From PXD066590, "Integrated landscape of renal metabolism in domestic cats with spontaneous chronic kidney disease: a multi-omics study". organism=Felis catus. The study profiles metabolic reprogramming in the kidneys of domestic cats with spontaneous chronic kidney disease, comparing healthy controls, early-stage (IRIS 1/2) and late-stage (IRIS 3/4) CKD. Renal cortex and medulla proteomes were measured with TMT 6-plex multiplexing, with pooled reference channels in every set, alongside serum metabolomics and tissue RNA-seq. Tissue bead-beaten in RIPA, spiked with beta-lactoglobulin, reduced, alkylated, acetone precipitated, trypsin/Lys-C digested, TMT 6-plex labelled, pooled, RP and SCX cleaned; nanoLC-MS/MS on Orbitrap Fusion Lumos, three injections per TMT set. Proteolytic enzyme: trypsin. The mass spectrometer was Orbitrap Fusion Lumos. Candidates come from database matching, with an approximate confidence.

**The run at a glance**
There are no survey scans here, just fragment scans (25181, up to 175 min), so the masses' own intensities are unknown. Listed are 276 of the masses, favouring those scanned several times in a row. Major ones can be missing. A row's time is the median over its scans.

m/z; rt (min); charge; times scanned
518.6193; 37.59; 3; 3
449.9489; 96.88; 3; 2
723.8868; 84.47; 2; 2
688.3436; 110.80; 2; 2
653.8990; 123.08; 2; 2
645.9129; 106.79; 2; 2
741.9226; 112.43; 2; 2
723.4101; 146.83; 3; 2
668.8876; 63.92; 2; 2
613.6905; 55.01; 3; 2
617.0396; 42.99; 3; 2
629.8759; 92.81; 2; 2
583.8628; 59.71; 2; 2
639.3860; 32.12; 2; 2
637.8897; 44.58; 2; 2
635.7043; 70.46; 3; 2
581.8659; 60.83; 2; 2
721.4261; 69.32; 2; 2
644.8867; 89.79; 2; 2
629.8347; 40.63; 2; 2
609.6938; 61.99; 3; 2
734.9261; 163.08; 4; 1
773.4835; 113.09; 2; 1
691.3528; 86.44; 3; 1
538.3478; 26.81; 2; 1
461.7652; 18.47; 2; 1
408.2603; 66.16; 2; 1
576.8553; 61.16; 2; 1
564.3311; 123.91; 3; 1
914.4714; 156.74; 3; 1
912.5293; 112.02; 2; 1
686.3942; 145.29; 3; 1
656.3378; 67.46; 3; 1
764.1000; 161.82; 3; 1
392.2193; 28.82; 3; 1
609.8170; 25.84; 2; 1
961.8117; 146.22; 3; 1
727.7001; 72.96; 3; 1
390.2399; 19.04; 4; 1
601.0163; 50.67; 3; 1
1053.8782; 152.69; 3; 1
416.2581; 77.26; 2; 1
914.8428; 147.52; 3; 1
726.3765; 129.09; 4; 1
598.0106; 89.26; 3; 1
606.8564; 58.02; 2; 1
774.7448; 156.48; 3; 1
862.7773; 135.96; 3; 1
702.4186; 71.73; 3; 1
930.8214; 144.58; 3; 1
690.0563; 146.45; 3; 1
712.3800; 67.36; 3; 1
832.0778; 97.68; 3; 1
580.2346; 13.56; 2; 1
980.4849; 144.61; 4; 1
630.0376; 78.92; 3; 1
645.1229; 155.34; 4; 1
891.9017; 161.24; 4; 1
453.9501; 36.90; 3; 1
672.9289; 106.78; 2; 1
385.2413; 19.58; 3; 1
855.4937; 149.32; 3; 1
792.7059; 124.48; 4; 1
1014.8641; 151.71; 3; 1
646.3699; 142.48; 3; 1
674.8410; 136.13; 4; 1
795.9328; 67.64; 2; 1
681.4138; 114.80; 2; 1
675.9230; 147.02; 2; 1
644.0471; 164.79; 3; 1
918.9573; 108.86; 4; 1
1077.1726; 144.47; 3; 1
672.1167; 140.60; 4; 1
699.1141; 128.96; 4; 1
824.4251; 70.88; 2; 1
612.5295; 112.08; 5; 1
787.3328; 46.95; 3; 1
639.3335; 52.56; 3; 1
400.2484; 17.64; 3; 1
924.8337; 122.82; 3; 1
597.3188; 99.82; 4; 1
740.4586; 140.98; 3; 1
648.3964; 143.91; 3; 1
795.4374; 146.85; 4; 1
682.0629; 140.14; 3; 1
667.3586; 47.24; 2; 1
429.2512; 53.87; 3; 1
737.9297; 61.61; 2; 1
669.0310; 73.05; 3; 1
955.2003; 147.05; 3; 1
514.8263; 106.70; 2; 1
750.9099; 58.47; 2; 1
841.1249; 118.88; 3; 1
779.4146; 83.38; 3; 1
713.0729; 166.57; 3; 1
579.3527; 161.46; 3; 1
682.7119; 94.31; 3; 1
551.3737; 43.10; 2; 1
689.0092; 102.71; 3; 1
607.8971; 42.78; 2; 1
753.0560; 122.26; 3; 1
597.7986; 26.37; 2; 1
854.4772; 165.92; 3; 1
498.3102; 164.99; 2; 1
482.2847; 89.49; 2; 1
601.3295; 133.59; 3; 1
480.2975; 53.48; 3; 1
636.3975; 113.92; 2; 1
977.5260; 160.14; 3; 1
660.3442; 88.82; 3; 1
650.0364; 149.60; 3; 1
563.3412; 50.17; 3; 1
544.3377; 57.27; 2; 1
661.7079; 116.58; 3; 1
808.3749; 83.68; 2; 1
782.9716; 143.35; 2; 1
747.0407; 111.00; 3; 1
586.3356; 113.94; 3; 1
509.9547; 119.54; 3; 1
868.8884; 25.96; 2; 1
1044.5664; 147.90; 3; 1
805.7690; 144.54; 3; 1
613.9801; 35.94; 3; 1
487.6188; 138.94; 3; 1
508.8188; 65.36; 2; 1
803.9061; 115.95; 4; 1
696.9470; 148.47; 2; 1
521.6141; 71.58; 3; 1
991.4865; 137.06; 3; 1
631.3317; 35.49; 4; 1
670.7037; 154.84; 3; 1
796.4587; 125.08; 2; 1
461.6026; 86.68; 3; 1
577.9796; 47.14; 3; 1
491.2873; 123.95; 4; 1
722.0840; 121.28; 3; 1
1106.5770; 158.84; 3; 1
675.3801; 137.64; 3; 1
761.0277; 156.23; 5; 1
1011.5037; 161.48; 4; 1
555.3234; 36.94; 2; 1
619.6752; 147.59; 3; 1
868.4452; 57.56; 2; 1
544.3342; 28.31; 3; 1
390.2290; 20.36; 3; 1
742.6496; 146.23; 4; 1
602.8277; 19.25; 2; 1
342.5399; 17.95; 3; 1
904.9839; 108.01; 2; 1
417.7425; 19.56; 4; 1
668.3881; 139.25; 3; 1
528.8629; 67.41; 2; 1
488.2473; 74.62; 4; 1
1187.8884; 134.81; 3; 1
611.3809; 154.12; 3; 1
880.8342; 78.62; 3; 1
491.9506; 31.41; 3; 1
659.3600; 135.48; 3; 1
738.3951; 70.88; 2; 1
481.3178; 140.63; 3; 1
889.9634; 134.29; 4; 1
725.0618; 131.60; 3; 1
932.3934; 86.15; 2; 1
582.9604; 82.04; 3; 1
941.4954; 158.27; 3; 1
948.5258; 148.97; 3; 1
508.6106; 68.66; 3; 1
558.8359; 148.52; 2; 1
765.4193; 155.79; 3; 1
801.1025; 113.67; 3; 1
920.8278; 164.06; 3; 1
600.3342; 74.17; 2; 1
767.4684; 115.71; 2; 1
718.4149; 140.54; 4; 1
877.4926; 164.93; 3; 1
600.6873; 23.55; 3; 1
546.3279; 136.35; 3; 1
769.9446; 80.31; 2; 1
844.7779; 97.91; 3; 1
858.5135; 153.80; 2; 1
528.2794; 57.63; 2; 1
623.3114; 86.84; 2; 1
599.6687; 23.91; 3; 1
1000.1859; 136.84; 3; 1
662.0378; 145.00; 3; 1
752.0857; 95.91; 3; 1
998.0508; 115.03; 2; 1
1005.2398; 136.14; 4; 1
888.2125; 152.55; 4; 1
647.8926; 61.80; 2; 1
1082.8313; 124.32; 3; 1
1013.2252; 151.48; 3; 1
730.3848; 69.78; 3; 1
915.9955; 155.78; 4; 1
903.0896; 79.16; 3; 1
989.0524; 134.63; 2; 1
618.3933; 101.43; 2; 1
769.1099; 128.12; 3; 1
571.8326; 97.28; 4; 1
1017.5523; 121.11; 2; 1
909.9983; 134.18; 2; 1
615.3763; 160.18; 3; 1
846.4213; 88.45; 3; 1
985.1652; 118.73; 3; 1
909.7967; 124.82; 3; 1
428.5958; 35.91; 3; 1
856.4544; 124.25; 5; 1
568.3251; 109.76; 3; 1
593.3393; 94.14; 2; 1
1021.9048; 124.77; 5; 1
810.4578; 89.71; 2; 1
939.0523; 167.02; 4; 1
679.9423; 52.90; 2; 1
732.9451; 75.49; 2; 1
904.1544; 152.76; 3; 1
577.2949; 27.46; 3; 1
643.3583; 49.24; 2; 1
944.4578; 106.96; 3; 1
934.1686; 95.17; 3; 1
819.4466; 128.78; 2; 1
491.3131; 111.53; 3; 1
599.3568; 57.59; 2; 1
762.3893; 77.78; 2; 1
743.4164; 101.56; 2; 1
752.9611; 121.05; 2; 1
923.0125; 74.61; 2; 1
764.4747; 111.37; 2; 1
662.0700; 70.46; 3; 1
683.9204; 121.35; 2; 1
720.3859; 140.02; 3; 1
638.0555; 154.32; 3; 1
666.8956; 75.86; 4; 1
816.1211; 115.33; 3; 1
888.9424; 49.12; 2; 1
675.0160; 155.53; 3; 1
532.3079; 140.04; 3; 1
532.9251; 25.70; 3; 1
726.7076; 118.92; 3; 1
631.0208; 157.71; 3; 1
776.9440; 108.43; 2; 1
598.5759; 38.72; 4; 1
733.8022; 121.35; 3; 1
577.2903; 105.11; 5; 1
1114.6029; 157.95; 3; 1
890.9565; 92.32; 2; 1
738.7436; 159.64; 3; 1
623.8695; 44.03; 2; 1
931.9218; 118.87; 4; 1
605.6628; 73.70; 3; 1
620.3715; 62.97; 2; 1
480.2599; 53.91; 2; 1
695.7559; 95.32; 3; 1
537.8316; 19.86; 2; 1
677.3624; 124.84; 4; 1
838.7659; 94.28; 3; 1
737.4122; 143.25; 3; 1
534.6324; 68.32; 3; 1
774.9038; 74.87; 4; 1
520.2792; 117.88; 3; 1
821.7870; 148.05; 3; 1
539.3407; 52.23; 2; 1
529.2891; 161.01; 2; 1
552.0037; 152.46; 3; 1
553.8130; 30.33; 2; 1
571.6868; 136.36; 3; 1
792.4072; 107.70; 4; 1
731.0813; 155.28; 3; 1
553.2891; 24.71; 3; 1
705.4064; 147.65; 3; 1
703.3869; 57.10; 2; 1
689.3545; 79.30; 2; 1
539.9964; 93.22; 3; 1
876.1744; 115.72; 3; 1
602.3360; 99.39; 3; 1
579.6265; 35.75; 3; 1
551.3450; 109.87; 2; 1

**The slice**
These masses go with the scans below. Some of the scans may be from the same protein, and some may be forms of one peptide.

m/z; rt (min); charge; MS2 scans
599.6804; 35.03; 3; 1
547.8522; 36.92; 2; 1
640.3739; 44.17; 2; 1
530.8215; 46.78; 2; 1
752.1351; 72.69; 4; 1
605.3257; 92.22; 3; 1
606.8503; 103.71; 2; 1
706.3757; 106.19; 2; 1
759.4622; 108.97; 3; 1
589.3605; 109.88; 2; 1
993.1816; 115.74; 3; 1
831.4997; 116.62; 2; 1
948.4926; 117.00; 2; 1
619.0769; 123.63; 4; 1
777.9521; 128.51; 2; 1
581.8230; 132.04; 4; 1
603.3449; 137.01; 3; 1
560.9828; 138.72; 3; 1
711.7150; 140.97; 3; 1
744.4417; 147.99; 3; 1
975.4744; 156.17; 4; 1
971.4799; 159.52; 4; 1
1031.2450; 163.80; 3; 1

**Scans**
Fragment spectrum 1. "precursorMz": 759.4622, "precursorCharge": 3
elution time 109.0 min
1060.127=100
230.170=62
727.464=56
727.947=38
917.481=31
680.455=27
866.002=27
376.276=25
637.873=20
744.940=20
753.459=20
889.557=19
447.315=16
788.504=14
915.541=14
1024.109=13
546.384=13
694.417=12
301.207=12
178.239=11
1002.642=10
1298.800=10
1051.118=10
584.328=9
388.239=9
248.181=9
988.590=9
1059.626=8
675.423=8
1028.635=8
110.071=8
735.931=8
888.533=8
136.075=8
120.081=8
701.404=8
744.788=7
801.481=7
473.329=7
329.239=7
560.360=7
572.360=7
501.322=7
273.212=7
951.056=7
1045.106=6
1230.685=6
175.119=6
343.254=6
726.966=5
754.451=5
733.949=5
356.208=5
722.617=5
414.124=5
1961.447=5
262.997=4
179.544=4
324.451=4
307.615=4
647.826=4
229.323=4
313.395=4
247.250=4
Peak labels:
- y1, 376.276
- y2, 447.315
- y3, 546.384
- y4, 675.423
- y5, 788.504
- y6, 889.557
- y7, 1002.642
- y8(2+), 680.455
- y12(2+), 888.533
- y14(2+), 988.590
- b1, 301.207
- b2, 388.239
- b3, 501.322
- b4, 572.360
- b5, 701.404
- b7, 917.481
- b8(2+), 637.873
- b9(2+), 694.417
- b10(2+), 744.940
- b11(2+), 801.481
- b12(2+), 866.002
- b13(2+), 915.541
- b14(2+), 951.056
- b10-H2O(2+), 735.931
- a1, 273.212
- a3, 473.329
- prec-H2O(3+), 753.459
- intact tag, 230.170
Assignment: (+229.16)-ASLAETDK(+229.16)ITLEVAK(+229.16), 0.99

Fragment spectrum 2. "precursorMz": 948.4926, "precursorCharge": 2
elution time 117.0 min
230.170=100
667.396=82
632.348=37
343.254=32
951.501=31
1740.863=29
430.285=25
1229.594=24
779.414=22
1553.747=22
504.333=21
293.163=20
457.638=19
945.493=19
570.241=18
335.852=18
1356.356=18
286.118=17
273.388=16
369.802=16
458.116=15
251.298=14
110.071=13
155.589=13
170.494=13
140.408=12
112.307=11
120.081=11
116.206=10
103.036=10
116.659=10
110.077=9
Peak labels:
- y3, 504.333
- y4, 667.396
- y6, 945.493
- y12, 1553.747
- b1, 343.254
- b2, 430.285
- b4, 632.348
- b5, 779.414
- b7, 951.501
- b9, 1229.594
- imm. F, 120.081
- intact tag, 230.170
Assignment: (+229.16)-LSSDFTAYDYAGK(+229.16), 0.99

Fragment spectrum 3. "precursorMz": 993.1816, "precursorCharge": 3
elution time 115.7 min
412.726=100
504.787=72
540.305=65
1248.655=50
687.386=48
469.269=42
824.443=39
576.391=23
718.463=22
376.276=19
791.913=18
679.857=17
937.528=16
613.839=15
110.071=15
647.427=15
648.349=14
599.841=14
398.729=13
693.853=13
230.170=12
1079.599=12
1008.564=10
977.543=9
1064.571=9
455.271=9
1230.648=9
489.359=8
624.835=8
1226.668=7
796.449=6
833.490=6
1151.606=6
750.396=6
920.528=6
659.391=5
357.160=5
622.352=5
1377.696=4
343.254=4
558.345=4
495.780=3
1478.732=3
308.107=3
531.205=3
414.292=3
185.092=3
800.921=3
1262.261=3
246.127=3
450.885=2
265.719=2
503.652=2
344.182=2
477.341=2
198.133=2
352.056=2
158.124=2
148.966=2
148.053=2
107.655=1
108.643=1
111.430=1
Peak labels:
- y1, 376.276
- y2, 489.359
- y3, 576.391
- y4, 647.427
- y5, 718.463
- y6, 833.490
- y7, 920.528
- y8, 977.543
- y9, 1064.571
- y10, 1151.606
- y11, 1248.655
- y11(2+), 624.835
- y12, 1377.696
- b1, 343.254
- b2, 414.292
- b4, 558.345
- b5, 687.386
- b6, 824.443
- b6(2+), 412.726
- b7, 937.528
- b7(2+), 469.269
- b8, 1008.564
- b8(2+), 504.787
- b9, 1079.599
- b9(2+), 540.305
- b10, 1226.668
- b10(2+), 613.839
- b11(2+), 693.853
- b12(2+), 750.396
- b13(2+), 800.921
- y11-H2O, 1230.648
- b8-H2O(2+), 495.780
- b13-H2O(2+), 791.913
- a5, 659.391
- a6, 796.449
- int PS, 185.092
- int FC(+57.02), 308.107
- int LTE, 344.182
- int PSSGSD, 531.205
- imm. H, 110.071
- intact tag, 230.170
Assignment: (+229.16)-LASGEHIAAFC(+57.02)LTEPSSGSDAASIK(+229.16), 0.99

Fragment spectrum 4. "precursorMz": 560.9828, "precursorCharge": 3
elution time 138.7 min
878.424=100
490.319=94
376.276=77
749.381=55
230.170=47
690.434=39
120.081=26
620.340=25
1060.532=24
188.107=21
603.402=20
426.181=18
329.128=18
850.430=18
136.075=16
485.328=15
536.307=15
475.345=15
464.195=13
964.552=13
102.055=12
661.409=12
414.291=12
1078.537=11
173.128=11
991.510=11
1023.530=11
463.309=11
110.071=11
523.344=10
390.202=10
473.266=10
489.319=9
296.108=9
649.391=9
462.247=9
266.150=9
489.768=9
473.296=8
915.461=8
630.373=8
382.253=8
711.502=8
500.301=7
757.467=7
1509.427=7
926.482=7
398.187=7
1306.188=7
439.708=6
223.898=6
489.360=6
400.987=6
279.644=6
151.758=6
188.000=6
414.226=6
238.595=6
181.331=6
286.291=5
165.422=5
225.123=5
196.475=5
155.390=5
Peak labels:
- y1, 376.276
- y2, 490.319
- y3, 603.402
- y4, 690.434
- b2, 473.266
- b3, 620.340
- b4, 749.381
- b5, 878.424
- b6, 991.510
- b7, 1078.537
- y2-NH3, 473.296
- b7-H2O, 1060.532
- a5, 850.430
- imm. E, 102.055
- imm. F, 120.081
- intact tag, 230.170
Assignment: (+229.16)-WGFEELSLNK(+229.16), 0.99

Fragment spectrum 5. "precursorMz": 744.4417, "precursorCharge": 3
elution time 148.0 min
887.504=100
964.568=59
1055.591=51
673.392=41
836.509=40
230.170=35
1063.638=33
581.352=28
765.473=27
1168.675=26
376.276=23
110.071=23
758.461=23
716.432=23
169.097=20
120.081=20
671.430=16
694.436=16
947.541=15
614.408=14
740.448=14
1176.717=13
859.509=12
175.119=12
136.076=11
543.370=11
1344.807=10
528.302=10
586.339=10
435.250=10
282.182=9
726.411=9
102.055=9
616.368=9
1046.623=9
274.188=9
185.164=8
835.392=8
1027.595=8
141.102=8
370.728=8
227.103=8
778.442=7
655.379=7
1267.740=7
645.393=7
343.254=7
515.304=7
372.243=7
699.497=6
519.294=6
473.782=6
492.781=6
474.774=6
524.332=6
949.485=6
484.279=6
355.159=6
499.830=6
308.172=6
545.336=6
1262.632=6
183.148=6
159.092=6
Peak labels:
- y1, 175.119
- y2, 274.188
- y4, 524.332
- y5, 581.352
- y6, 694.436
- y7, 765.473
- y8, 836.509
- y9, 964.568
- y10, 1063.638
- y11, 1176.717
- y13, 1344.807
- b1, 343.254
- b3, 543.370
- b4, 614.408
- b5, 671.430
- b6, 758.461
- b7, 887.504
- b9, 1055.591
- b10, 1168.675
- b11, 1267.740
- y9-NH3, 947.541
- b6-H2O, 740.448
- a7, 859.509
- a9, 1027.595
- int PA-CO, 141.102
- int PA, 169.097
- int EP, 227.103
- int PAL, 282.182
- int LGH, 308.172
- imm. E, 102.055
- imm. H, 110.071
- intact tag, 230.170
Assignment: (+229.16)-ISLAGSEPALVQAALGHLVR, 0.99

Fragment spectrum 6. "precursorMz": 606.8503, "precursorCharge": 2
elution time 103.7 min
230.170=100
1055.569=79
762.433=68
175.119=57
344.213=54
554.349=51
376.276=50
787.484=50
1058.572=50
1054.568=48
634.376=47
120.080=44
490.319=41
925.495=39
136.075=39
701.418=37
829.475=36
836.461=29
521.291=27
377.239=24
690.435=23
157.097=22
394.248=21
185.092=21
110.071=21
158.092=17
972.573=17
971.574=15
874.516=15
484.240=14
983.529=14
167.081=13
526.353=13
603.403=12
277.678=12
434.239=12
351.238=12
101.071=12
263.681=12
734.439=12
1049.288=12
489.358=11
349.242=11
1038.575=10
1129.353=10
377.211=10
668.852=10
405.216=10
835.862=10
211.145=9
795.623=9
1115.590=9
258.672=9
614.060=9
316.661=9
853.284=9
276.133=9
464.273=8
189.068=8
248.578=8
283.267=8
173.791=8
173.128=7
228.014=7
Peak labels:
- y1, 175.119
- y7, 836.461
- b1, 377.239
- b2, 464.273
- b3, 521.291
- b4, 634.376
- b5, 762.433
- b6, 925.495
- b7, 1038.575
- y1-NH3, 158.092
- y3-NH3, 434.239
- a1, 349.242
- a5, 734.439
- int LQY, 405.216
- imm. Q, 101.071
- imm. F, 120.080
- imm. Y, 136.075
- intact tag, 230.170
Assignment: (+229.16)-FSGLQYLR, 0.99

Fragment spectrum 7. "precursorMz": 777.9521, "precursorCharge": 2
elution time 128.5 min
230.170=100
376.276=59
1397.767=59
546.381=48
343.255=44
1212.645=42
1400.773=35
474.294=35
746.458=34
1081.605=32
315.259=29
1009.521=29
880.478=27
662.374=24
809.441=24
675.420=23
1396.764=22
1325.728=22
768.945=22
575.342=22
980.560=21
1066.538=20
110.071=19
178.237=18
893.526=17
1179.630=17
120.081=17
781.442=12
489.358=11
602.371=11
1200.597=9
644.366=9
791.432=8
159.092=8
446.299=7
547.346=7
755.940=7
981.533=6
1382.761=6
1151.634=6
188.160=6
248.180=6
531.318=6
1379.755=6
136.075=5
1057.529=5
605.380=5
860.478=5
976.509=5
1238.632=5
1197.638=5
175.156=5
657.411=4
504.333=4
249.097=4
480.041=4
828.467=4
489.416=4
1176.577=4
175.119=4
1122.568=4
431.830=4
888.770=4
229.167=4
Peak labels:
- y1, 376.276
- y2, 489.358
- y3, 546.381
- y4, 675.420
- y5, 746.458
- y6, 893.526
- y7, 980.560
- y8, 1081.605
- y9, 1212.645
- b1, 343.255
- b2, 474.294
- b3, 575.342
- b4, 662.374
- b5, 809.441
- b6, 880.478
- b7, 1009.521
- b8, 1066.538
- b9, 1179.630
- y4-H2O, 657.411
- b4-H2O, 644.366
- b5-H2O, 791.432
- a1, 315.259
- a2, 446.299
- a3, 547.346
- a5, 781.442
- a7, 981.533
- a9, 1151.634
- prec-H2O(2+), 768.945
- imm. F, 120.081
- intact tag, 230.170
Assignment: (+229.16)-LMTSFAEGLK(+229.16), 0.99

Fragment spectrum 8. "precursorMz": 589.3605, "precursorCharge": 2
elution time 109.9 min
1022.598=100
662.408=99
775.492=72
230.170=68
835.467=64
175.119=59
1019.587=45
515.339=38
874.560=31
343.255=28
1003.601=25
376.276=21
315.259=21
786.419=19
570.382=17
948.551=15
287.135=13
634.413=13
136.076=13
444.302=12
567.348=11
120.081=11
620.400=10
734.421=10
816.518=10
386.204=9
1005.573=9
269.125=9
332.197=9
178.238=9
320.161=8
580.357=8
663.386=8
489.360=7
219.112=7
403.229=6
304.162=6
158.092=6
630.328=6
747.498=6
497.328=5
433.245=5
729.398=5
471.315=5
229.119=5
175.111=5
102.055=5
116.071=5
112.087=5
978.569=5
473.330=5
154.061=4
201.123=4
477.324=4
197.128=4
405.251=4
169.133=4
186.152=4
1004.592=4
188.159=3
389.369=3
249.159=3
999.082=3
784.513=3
Peak labels:
- y1, 175.119
- y2, 304.162
- y3, 403.229
- y5, 663.386
- y5(2+), 332.197
- y6, 734.421
- y7, 835.467
- b1, 343.255
- b2, 444.302
- b3, 515.339
- b4, 662.408
- b5, 775.492
- b6, 874.560
- b7, 1003.601
- y1-NH3, 158.092
- y2-NH3, 287.135
- y3-NH3, 386.204
- b3-H2O, 497.328
- a1, 315.259
- a4, 634.413
- a5, 747.498
- prec-H2O(2+), 580.357
- int VE-CO, 201.123
- int AF, 219.112
- int VE, 229.119
- int TAF, 320.161
- int TAFI, 433.245
- imm. E, 102.055
- imm. R-NH3, 112.087
- imm. F, 120.081
- intact tag, 230.170
Assignment: (+229.16)-ITAFIVER, 0.99

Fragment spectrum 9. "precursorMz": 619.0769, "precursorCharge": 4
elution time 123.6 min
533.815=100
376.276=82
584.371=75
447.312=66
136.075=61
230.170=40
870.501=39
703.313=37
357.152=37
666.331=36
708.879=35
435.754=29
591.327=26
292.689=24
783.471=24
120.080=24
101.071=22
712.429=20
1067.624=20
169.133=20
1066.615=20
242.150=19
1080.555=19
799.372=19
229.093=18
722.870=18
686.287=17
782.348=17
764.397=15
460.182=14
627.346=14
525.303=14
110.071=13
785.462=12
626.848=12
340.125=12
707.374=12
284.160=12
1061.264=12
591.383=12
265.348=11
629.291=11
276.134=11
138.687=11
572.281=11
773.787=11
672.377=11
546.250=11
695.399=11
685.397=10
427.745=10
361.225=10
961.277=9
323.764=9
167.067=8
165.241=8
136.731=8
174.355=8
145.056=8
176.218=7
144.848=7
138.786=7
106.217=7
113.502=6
Peak labels: none
Assignment: unknown

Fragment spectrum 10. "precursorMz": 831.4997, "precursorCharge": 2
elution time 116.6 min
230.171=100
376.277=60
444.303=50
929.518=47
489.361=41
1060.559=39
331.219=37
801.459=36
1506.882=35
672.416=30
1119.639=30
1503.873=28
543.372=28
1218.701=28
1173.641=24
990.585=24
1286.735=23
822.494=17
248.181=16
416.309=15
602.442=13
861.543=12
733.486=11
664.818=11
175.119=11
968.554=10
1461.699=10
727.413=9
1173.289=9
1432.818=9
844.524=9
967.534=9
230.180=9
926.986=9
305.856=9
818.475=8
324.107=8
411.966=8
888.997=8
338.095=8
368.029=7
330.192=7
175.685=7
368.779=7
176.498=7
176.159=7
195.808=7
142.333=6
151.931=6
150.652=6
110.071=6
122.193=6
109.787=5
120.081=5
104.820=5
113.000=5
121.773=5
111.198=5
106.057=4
Peak labels:
- y1, 376.277
- y2, 489.361
- y3, 602.442
- y4, 733.486
- y5, 861.543
- y6, 990.585
- y7, 1119.639
- y8, 1218.701
- b1, 331.219
- b2, 444.303
- b3, 543.372
- b4, 672.416
- b5, 801.459
- b6, 929.518
- b7, 1060.559
- b8, 1173.641
- b9, 1286.735
- y5-NH3, 844.524
- a2, 416.309
- prec-H2O(2+), 822.494
- intact tag, 230.171
Assignment: (+229.16)-TIVEEQMILK(+229.16), 0.99

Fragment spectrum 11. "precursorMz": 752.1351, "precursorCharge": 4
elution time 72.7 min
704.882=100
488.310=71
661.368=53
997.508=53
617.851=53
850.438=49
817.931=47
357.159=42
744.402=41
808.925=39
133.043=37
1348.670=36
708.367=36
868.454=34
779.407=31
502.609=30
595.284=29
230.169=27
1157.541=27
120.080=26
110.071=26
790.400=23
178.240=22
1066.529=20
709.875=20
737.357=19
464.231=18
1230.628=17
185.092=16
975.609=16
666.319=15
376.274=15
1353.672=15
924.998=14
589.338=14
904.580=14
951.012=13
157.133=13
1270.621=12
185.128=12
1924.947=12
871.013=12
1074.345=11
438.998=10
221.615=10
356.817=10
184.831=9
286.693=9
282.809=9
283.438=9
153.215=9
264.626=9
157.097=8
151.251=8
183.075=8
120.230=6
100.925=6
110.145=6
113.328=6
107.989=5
Peak labels:
- y6, 904.580
- y7, 975.609
- y7(2+), 488.310
- y9(2+), 589.338
- y10(2+), 617.851
- y11(2+), 661.368
- y12(2+), 704.882
- y13(3+), 502.609
- y14(2+), 817.931
- y15(2+), 868.454
- y16(2+), 924.998
- b2, 185.128
- b6, 595.284
- b7, 708.367
- b8, 779.407
- b9, 850.438
- b10, 997.508
- b11, 1157.541
- b12, 1270.621
- y13-H2O(2+), 744.402
- y14-H2O(2+), 808.925
- b13-H2O, 1353.672
- a2, 157.133
- int PS-CO, 157.097
- int PS, 185.092
- imm. H, 110.071
- imm. F, 120.080
- imm. C(cam), 133.043
- intact tag, 230.169
Assignment: LASGEHIAAFC(+57.02)LTEPSSGSDAASIK(+229.16)TR, 0.99

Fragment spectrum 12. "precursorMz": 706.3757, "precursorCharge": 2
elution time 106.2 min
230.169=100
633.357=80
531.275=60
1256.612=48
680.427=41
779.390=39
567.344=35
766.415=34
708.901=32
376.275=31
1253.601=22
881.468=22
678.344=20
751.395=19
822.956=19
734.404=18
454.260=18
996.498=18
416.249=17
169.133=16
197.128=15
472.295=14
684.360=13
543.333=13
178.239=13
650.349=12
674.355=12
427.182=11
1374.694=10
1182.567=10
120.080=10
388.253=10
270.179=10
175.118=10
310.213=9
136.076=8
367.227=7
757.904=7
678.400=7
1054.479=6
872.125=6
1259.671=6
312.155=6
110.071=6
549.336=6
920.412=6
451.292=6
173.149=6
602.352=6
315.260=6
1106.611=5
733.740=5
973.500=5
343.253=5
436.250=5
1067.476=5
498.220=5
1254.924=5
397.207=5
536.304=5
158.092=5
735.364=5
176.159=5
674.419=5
Peak labels:
- y1, 376.275
- y2, 536.304
- y3, 633.357
- y4, 734.404
- y5, 881.468
- y6, 996.498
- b1, 416.249
- b2, 531.275
- b3, 678.344
- b4, 779.390
- a1, 388.253
- a3, 650.349
- a4, 751.395
- imm. F, 120.080
- intact tag, 230.169
Assignment: (+229.16)-WDFTPC(+57.02)K(+229.16), 0.99

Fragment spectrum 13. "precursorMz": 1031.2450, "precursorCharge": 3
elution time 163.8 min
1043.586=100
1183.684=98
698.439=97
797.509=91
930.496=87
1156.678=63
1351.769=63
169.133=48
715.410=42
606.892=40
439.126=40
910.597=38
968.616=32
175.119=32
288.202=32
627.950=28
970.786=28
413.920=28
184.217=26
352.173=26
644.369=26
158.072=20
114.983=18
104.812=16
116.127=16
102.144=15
Peak labels:
- y1, 175.119
- y2, 288.202
- y5, 644.369
- y6, 715.410
- y8, 930.496
- y9, 1043.586
- y10, 1156.678
- b4, 698.439
- b5, 797.509
- b6, 910.597
- b9, 1183.684
- b11, 1351.769
Assignment: (+229.16)-LLNQVLGSEPAPVSAETLLSQAVEQLR, 0.90

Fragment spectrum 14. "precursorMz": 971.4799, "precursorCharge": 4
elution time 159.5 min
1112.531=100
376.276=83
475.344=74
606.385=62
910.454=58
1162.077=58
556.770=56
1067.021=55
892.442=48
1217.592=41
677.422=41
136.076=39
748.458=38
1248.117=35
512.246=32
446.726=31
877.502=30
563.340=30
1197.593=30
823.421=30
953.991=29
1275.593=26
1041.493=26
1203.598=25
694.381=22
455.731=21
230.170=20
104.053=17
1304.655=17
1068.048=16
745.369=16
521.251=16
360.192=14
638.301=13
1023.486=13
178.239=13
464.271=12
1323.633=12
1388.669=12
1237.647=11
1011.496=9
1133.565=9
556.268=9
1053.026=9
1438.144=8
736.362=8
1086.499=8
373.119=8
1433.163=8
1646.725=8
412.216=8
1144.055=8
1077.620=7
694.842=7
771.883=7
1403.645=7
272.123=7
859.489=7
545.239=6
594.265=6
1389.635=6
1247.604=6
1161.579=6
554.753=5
Peak labels:
- y1, 376.276
- y2, 475.344
- y3, 606.385
- y4, 677.422
- y5, 748.458
- y6, 877.502
- y8, 1077.620
- y9, 1237.647
- y15(2+), 953.991
- y16(2+), 1011.496
- y17(2+), 1068.048
- y18(2+), 1133.565
- y19(2+), 1162.077
- y20(2+), 1197.593
- y21(2+), 1248.117
- y22(2+), 1304.655
- b2, 464.271
- b3, 563.340
- b4, 694.381
- b5, 823.421
- b6, 910.454
- b7, 1041.493
- b8, 1112.531
- b9, 1275.593
- b10, 1388.669
- b17(2+), 1067.021
- b19(2+), 1144.055
- b20(2+), 1217.592
- b22(2+), 1323.633
- b23(2+), 1403.645
- y6-H2O, 859.489
- b6-H2O, 892.442
- b7-H2O, 1023.486
- a9, 1247.604
- int EAA, 272.123
- int PDC(+57.02), 373.119
- imm. M, 104.053
- imm. Y, 136.076
- intact tag, 230.170
Assignment: (+229.16)-AYVMESMAYLTAGMLDRPGFPDC(+57.02)SIEAAMVK(+229.16), 0.99

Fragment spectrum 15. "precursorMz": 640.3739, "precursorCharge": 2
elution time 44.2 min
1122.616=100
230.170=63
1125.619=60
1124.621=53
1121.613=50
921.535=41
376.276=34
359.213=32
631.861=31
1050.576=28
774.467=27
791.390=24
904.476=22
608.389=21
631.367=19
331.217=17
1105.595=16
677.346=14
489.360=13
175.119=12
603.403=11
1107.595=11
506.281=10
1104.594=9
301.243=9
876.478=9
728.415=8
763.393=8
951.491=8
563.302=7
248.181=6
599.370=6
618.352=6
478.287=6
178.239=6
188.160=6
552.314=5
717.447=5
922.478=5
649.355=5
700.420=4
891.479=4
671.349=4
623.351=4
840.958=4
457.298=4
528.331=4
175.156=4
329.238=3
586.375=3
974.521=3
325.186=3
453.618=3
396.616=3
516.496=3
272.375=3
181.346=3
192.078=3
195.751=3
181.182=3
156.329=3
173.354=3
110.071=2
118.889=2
Peak labels:
- y1, 376.276
- y2, 489.360
- y3, 603.403
- y4, 717.447
- y5, 774.467
- y6, 921.535
- b1, 359.213
- b2, 506.281
- b3, 563.302
- b4, 677.346
- b5, 791.390
- b6, 904.476
- y3-NH3, 586.375
- y4-NH3, 700.420
- a1, 331.217
- a2, 478.287
- a4, 649.355
- a5, 763.393
- a6, 876.478
- prec-H2O(2+), 631.367
- prec-NH3(2+), 631.861
- intact tag, 230.170
Assignment: (+229.16)-EFGNNLK(+229.16), 0.99

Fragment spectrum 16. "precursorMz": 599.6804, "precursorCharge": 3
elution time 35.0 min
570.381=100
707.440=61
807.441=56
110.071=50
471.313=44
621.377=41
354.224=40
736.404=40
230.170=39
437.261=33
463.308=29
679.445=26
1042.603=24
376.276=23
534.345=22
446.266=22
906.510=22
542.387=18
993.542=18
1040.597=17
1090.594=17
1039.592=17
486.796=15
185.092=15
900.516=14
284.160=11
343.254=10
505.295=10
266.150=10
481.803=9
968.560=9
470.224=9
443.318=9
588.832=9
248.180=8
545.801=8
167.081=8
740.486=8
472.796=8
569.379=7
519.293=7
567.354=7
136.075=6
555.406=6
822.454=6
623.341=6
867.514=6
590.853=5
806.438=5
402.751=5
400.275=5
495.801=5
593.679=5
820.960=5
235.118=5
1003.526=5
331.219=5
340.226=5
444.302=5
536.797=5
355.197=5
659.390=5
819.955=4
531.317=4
Peak labels:
- y1, 376.276
- y2, 463.308
- y3, 534.345
- y4, 621.377
- y5, 736.404
- y6, 807.441
- y7, 906.510
- y8, 993.542
- y9, 1090.594
- y9(2+), 545.801
- b1, 343.254
- b2, 400.275
- b3, 471.313
- b4, 570.381
- b5, 707.440
- b5(2+), 354.224
- b6(2+), 402.751
- b7(2+), 446.266
- b8(2+), 495.801
- b9(2+), 531.317
- b10(2+), 588.832
- y9-H2O(2+), 536.797
- b7-H2O(2+), 437.261
- b8-H2O(2+), 486.796
- b11-H2O(2+), 623.341
- a3, 443.318
- a4, 542.387
- a5, 679.445
- prec-H2O(3+), 593.679
- int PS-H2O, 167.081
- int PS, 185.092
- int HP, 235.118
- int PSV-H2O, 266.150
- int PSV, 284.160
- int PSVA, 355.197
- int PSVAD, 470.224
- imm. H, 110.071
- intact tag, 230.170
Assignment: (+229.16)-LGAVHPSVADSASK(+229.16), 0.99

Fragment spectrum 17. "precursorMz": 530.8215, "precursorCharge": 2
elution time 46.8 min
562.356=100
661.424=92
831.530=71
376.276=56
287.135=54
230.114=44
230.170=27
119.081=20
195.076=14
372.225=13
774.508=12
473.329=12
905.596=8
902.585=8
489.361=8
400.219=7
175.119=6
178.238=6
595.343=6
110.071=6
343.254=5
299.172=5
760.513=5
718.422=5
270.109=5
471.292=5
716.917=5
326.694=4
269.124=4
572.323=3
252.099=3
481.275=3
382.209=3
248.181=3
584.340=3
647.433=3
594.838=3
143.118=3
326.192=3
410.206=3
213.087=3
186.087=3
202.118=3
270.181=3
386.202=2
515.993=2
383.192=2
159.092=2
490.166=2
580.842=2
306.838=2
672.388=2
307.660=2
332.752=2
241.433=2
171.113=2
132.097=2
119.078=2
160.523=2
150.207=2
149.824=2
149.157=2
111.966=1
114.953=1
Peak labels: none
Assignment: unidentified

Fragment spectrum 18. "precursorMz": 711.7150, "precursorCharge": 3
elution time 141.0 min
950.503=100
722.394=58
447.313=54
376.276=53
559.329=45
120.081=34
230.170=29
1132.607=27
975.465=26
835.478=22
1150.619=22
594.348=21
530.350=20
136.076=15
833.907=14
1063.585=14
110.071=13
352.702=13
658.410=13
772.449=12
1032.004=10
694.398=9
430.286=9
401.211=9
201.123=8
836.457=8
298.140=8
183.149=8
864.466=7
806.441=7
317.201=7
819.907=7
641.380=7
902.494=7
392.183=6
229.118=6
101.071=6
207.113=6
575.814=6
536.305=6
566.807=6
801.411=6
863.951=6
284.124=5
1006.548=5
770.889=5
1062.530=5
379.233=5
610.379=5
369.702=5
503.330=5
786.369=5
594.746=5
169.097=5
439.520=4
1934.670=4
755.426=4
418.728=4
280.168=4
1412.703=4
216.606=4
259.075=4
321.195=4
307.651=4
Peak labels:
- y1, 376.276
- y2, 447.313
- y3, 594.348
- y5, 836.457
- y5(2+), 418.728
- b1, 317.201
- b2, 430.286
- b3, 559.329
- b4, 722.394
- b5, 835.478
- b6, 950.503
- b7, 1063.585
- b8, 1150.619
- y3-CH4SO, 530.350
- y4-CH4SO, 658.410
- y5-CH4SO, 772.449
- y7-CH4SO, 1006.548
- b8-H2O, 1132.607
- a4, 694.398
- int LS, 201.123
- int LD, 229.118
- int YLD, 392.183
- imm. Q, 101.071
- imm. F, 120.081
- imm. Y, 136.076
- intact tag, 230.170
Assignment: (+229.16)-SLEYLDLSFNQM(+15.99)AK(+229.16), 0.98

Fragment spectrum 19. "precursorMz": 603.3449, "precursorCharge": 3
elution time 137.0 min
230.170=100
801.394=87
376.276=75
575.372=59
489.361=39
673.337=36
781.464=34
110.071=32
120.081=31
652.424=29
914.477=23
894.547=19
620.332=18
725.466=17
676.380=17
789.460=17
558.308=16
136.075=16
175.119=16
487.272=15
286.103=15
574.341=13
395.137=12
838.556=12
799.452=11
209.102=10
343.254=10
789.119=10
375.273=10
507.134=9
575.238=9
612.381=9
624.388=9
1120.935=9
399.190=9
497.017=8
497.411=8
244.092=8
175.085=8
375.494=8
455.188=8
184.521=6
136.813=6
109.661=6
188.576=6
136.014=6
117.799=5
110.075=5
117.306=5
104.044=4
Peak labels:
- y1, 376.276
- y2, 489.361
- y3, 652.424
- y4, 781.464
- y5, 894.547
- b3, 487.272
- b4, 558.308
- b5, 673.337
- b6, 801.394
- b7, 914.477
- int DQ, 244.092
- imm. Y, 136.075
- intact tag, 230.170
Assignment: (+229.16)-GAEADQIIEYLK(+229.16), 0.99

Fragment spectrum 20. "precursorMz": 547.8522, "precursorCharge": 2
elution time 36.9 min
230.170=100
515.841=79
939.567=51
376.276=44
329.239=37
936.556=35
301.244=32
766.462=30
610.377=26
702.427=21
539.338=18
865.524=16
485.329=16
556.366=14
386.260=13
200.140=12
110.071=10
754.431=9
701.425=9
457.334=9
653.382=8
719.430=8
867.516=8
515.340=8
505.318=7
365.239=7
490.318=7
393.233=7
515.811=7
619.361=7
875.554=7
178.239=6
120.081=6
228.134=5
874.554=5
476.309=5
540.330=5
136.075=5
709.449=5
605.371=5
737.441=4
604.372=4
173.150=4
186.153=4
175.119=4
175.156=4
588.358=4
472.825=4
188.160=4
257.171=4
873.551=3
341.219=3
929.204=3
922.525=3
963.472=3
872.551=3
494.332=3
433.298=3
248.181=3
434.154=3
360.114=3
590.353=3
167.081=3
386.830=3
Peak labels: none
Assignment: unidentified

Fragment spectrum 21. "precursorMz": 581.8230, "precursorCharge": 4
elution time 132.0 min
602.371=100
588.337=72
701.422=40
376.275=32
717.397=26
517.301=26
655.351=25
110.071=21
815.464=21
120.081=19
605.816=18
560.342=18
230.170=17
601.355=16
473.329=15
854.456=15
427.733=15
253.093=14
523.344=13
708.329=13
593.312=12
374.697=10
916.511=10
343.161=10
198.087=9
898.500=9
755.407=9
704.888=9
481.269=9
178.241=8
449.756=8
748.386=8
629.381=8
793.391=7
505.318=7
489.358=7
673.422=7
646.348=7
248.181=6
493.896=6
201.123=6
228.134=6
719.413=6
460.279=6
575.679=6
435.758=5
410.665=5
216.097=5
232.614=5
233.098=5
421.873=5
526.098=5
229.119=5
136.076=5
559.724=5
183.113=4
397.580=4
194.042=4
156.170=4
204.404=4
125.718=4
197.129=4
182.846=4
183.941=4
Peak labels:
- y1, 376.275
- y2, 505.318
- y3, 602.371
- y4, 717.397
- y5, 854.456
- y5(2+), 427.733
- y8(2+), 605.816
- y9(2+), 655.351
- y10(2+), 704.888
- y11(2+), 755.407
- b2, 460.279
- b3, 517.301
- b4, 588.337
- b5, 701.422
- b6, 815.464
- b7, 916.511
- y9-H2O(2+), 646.348
- b7-H2O, 898.500
- a4, 560.342
- a5, 673.422
- int TV-H2O, 183.113
- int NT-H2O, 198.087
- int TV, 201.123
- int NT, 216.097
- int LN, 228.134
- int VE, 229.119
- int HD, 253.093
- int VEN, 343.161
- imm. H, 110.071
- intact tag, 230.170
Assignment: (+229.16)-VMGALNTVVENLHDPEK(+229.16), 0.99

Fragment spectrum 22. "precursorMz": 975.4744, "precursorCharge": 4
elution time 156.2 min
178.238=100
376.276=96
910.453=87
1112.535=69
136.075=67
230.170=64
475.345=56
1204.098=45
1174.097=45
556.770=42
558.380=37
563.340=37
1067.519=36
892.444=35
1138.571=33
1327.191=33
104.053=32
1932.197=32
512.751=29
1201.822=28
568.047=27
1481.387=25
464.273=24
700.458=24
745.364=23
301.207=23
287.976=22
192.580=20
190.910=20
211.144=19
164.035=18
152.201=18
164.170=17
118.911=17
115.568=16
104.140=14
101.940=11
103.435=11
Peak labels:
- y1, 376.276
- y2, 475.345
- b1, 301.207
- b2, 464.273
- b3, 563.340
- b6, 910.453
- b8, 1112.535
- y3-CH4SO, 558.380
- y5-CH4SO, 700.458
- b6-H2O, 892.444
- imm. M, 104.053
- imm. Y, 136.075
- intact tag, 230.170
Assignment: (+229.16)-AYVMESMAYLTAGMLDRPGFPDC(+57.02)SIEAAM(+15.99)VK(+229.16), 0.30; or (+229.16)-AYVMESMAYLTAGM(+15.99)LDRPGFPDC(+57.02)SIEAAMVK(+229.16), 0.15; or (+229.16)-AYVMESMAYLTAGMLDRP(+15.99)GFPDC(+57.02)SIEAAMVK(+229.16), 0.10
The doubt is over which residue is modified.

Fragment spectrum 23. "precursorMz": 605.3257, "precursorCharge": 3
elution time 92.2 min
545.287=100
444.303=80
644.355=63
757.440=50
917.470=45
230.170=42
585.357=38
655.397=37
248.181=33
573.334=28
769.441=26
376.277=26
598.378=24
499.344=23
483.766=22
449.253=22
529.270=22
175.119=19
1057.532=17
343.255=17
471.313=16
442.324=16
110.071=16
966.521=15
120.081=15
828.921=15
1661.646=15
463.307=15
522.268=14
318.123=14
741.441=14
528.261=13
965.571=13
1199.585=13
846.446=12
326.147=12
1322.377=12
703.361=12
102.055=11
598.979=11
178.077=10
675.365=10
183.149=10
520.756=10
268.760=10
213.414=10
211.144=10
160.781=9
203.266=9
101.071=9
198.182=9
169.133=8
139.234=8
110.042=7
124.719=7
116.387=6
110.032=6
Peak labels:
- y1, 175.119
- y4, 545.287
- y5, 644.355
- y6, 757.440
- y7, 917.470
- b2, 444.303
- b4, 598.378
- b5, 655.397
- b6, 769.441
- b8, 1057.532
- y2-NH3, 318.123
- y4-NH3, 528.261
- a6, 741.441
- int LP-CO, 183.149
- int LP, 211.144
- int PGGN, 326.147
- imm. Q, 101.071
- intact tag, 230.170
Assignment: (+229.16)-TLPGGNQC(+57.02)IVPIC(+57.02)R, 0.98

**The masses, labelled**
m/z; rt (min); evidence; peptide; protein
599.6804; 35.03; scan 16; (+229.16)-LGAVHPSVADSASK(+229.16); ACAD9
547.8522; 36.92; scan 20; no label; -
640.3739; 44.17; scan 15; (+229.16)-EFGNNLK(+229.16); APOC1
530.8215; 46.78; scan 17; no label; -
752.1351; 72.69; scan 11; LASGEHIAAFC(+57.02)LTEPSSGSDAASIK(+229.16)TR; ACAD9
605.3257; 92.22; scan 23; (+229.16)-TLPGGNQC(+57.02)IVPIC(+57.02)R; FBN1
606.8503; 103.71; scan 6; (+229.16)-FSGLQYLR; LUM
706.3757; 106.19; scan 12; (+229.16)-WDFTPC(+57.02)K(+229.16); ATP6V1A
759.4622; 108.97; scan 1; (+229.16)-ASLAETDK(+229.16)ITLEVAK(+229.16); ATP6V1A
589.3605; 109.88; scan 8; (+229.16)-ITAFIVER; ACAD9
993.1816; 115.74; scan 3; (+229.16)-LASGEHIAAFC(+57.02)LTEPSSGSDAASIK(+229.16); ACAD9
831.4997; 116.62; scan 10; (+229.16)-TIVEEQMILK(+229.16); ACAD9
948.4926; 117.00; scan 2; (+229.16)-LSSDFTAYDYAGK(+229.16); COX7A2L
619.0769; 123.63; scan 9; no label; -
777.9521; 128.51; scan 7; (+229.16)-LMTSFAEGLK(+229.16); APOC1
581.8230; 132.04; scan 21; (+229.16)-VMGALNTVVENLHDPEK(+229.16); CYGB
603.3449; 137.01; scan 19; (+229.16)-GAEADQIIEYLK(+229.16); AIMP1
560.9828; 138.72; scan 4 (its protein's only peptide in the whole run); (+229.16)-WGFEELSLNK(+229.16); LPCAT3 (rests on one peptide)
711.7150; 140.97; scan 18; (+229.16)-SLEYLDLSFNQM(+15.99)AK(+229.16); LUM
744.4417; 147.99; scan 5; (+229.16)-ISLAGSEPALVQAALGHLVR; PAPLN
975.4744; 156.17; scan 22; (+229.16)-AYVMESMAYLTAGMLDRPGFPDC(+57.02)SIEAAM(+15.99)VK(+229.16) (only a guess); ACAD9, if the peptide is right
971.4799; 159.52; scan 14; (+229.16)-AYVMESMAYLTAGMLDRPGFPDC(+57.02)SIEAAMVK(+229.16); ACAD9
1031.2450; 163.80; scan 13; (+229.16)-LLNQVLGSEPAPVSAETLLSQAVEQLR; PLEKHO2

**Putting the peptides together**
- Scans 1 and 12: 2 peptides of V-type proton ATPase catalytic subunit A (ATP6V1A, A0ABI7XGE4). These scans cover residues 134-140 and 500-514 of its 618 residues.
- Scans 3, 8, 10, 11, 14 and 16: 6 peptides of Acyl-CoA dehydrogenase family member 9 (ACAD9, A0ABI7WV79). These scans cover residues 169-195, 242-249, 353-383, 487-500 and 522-531 of its 621 residues. Scan 22 may belong here too.
- Scans 6 and 18: 2 peptides of Lumican (LUM, A0ABI7X631). These scans cover residues 186-199 and 229-236 of its 401 residues.
- Scans 7 and 15: 2 peptides of Apolipoprotein C-I (APOC1, P0DM82). These scans cover residues 43-49 and 62-71 of its 78 residues.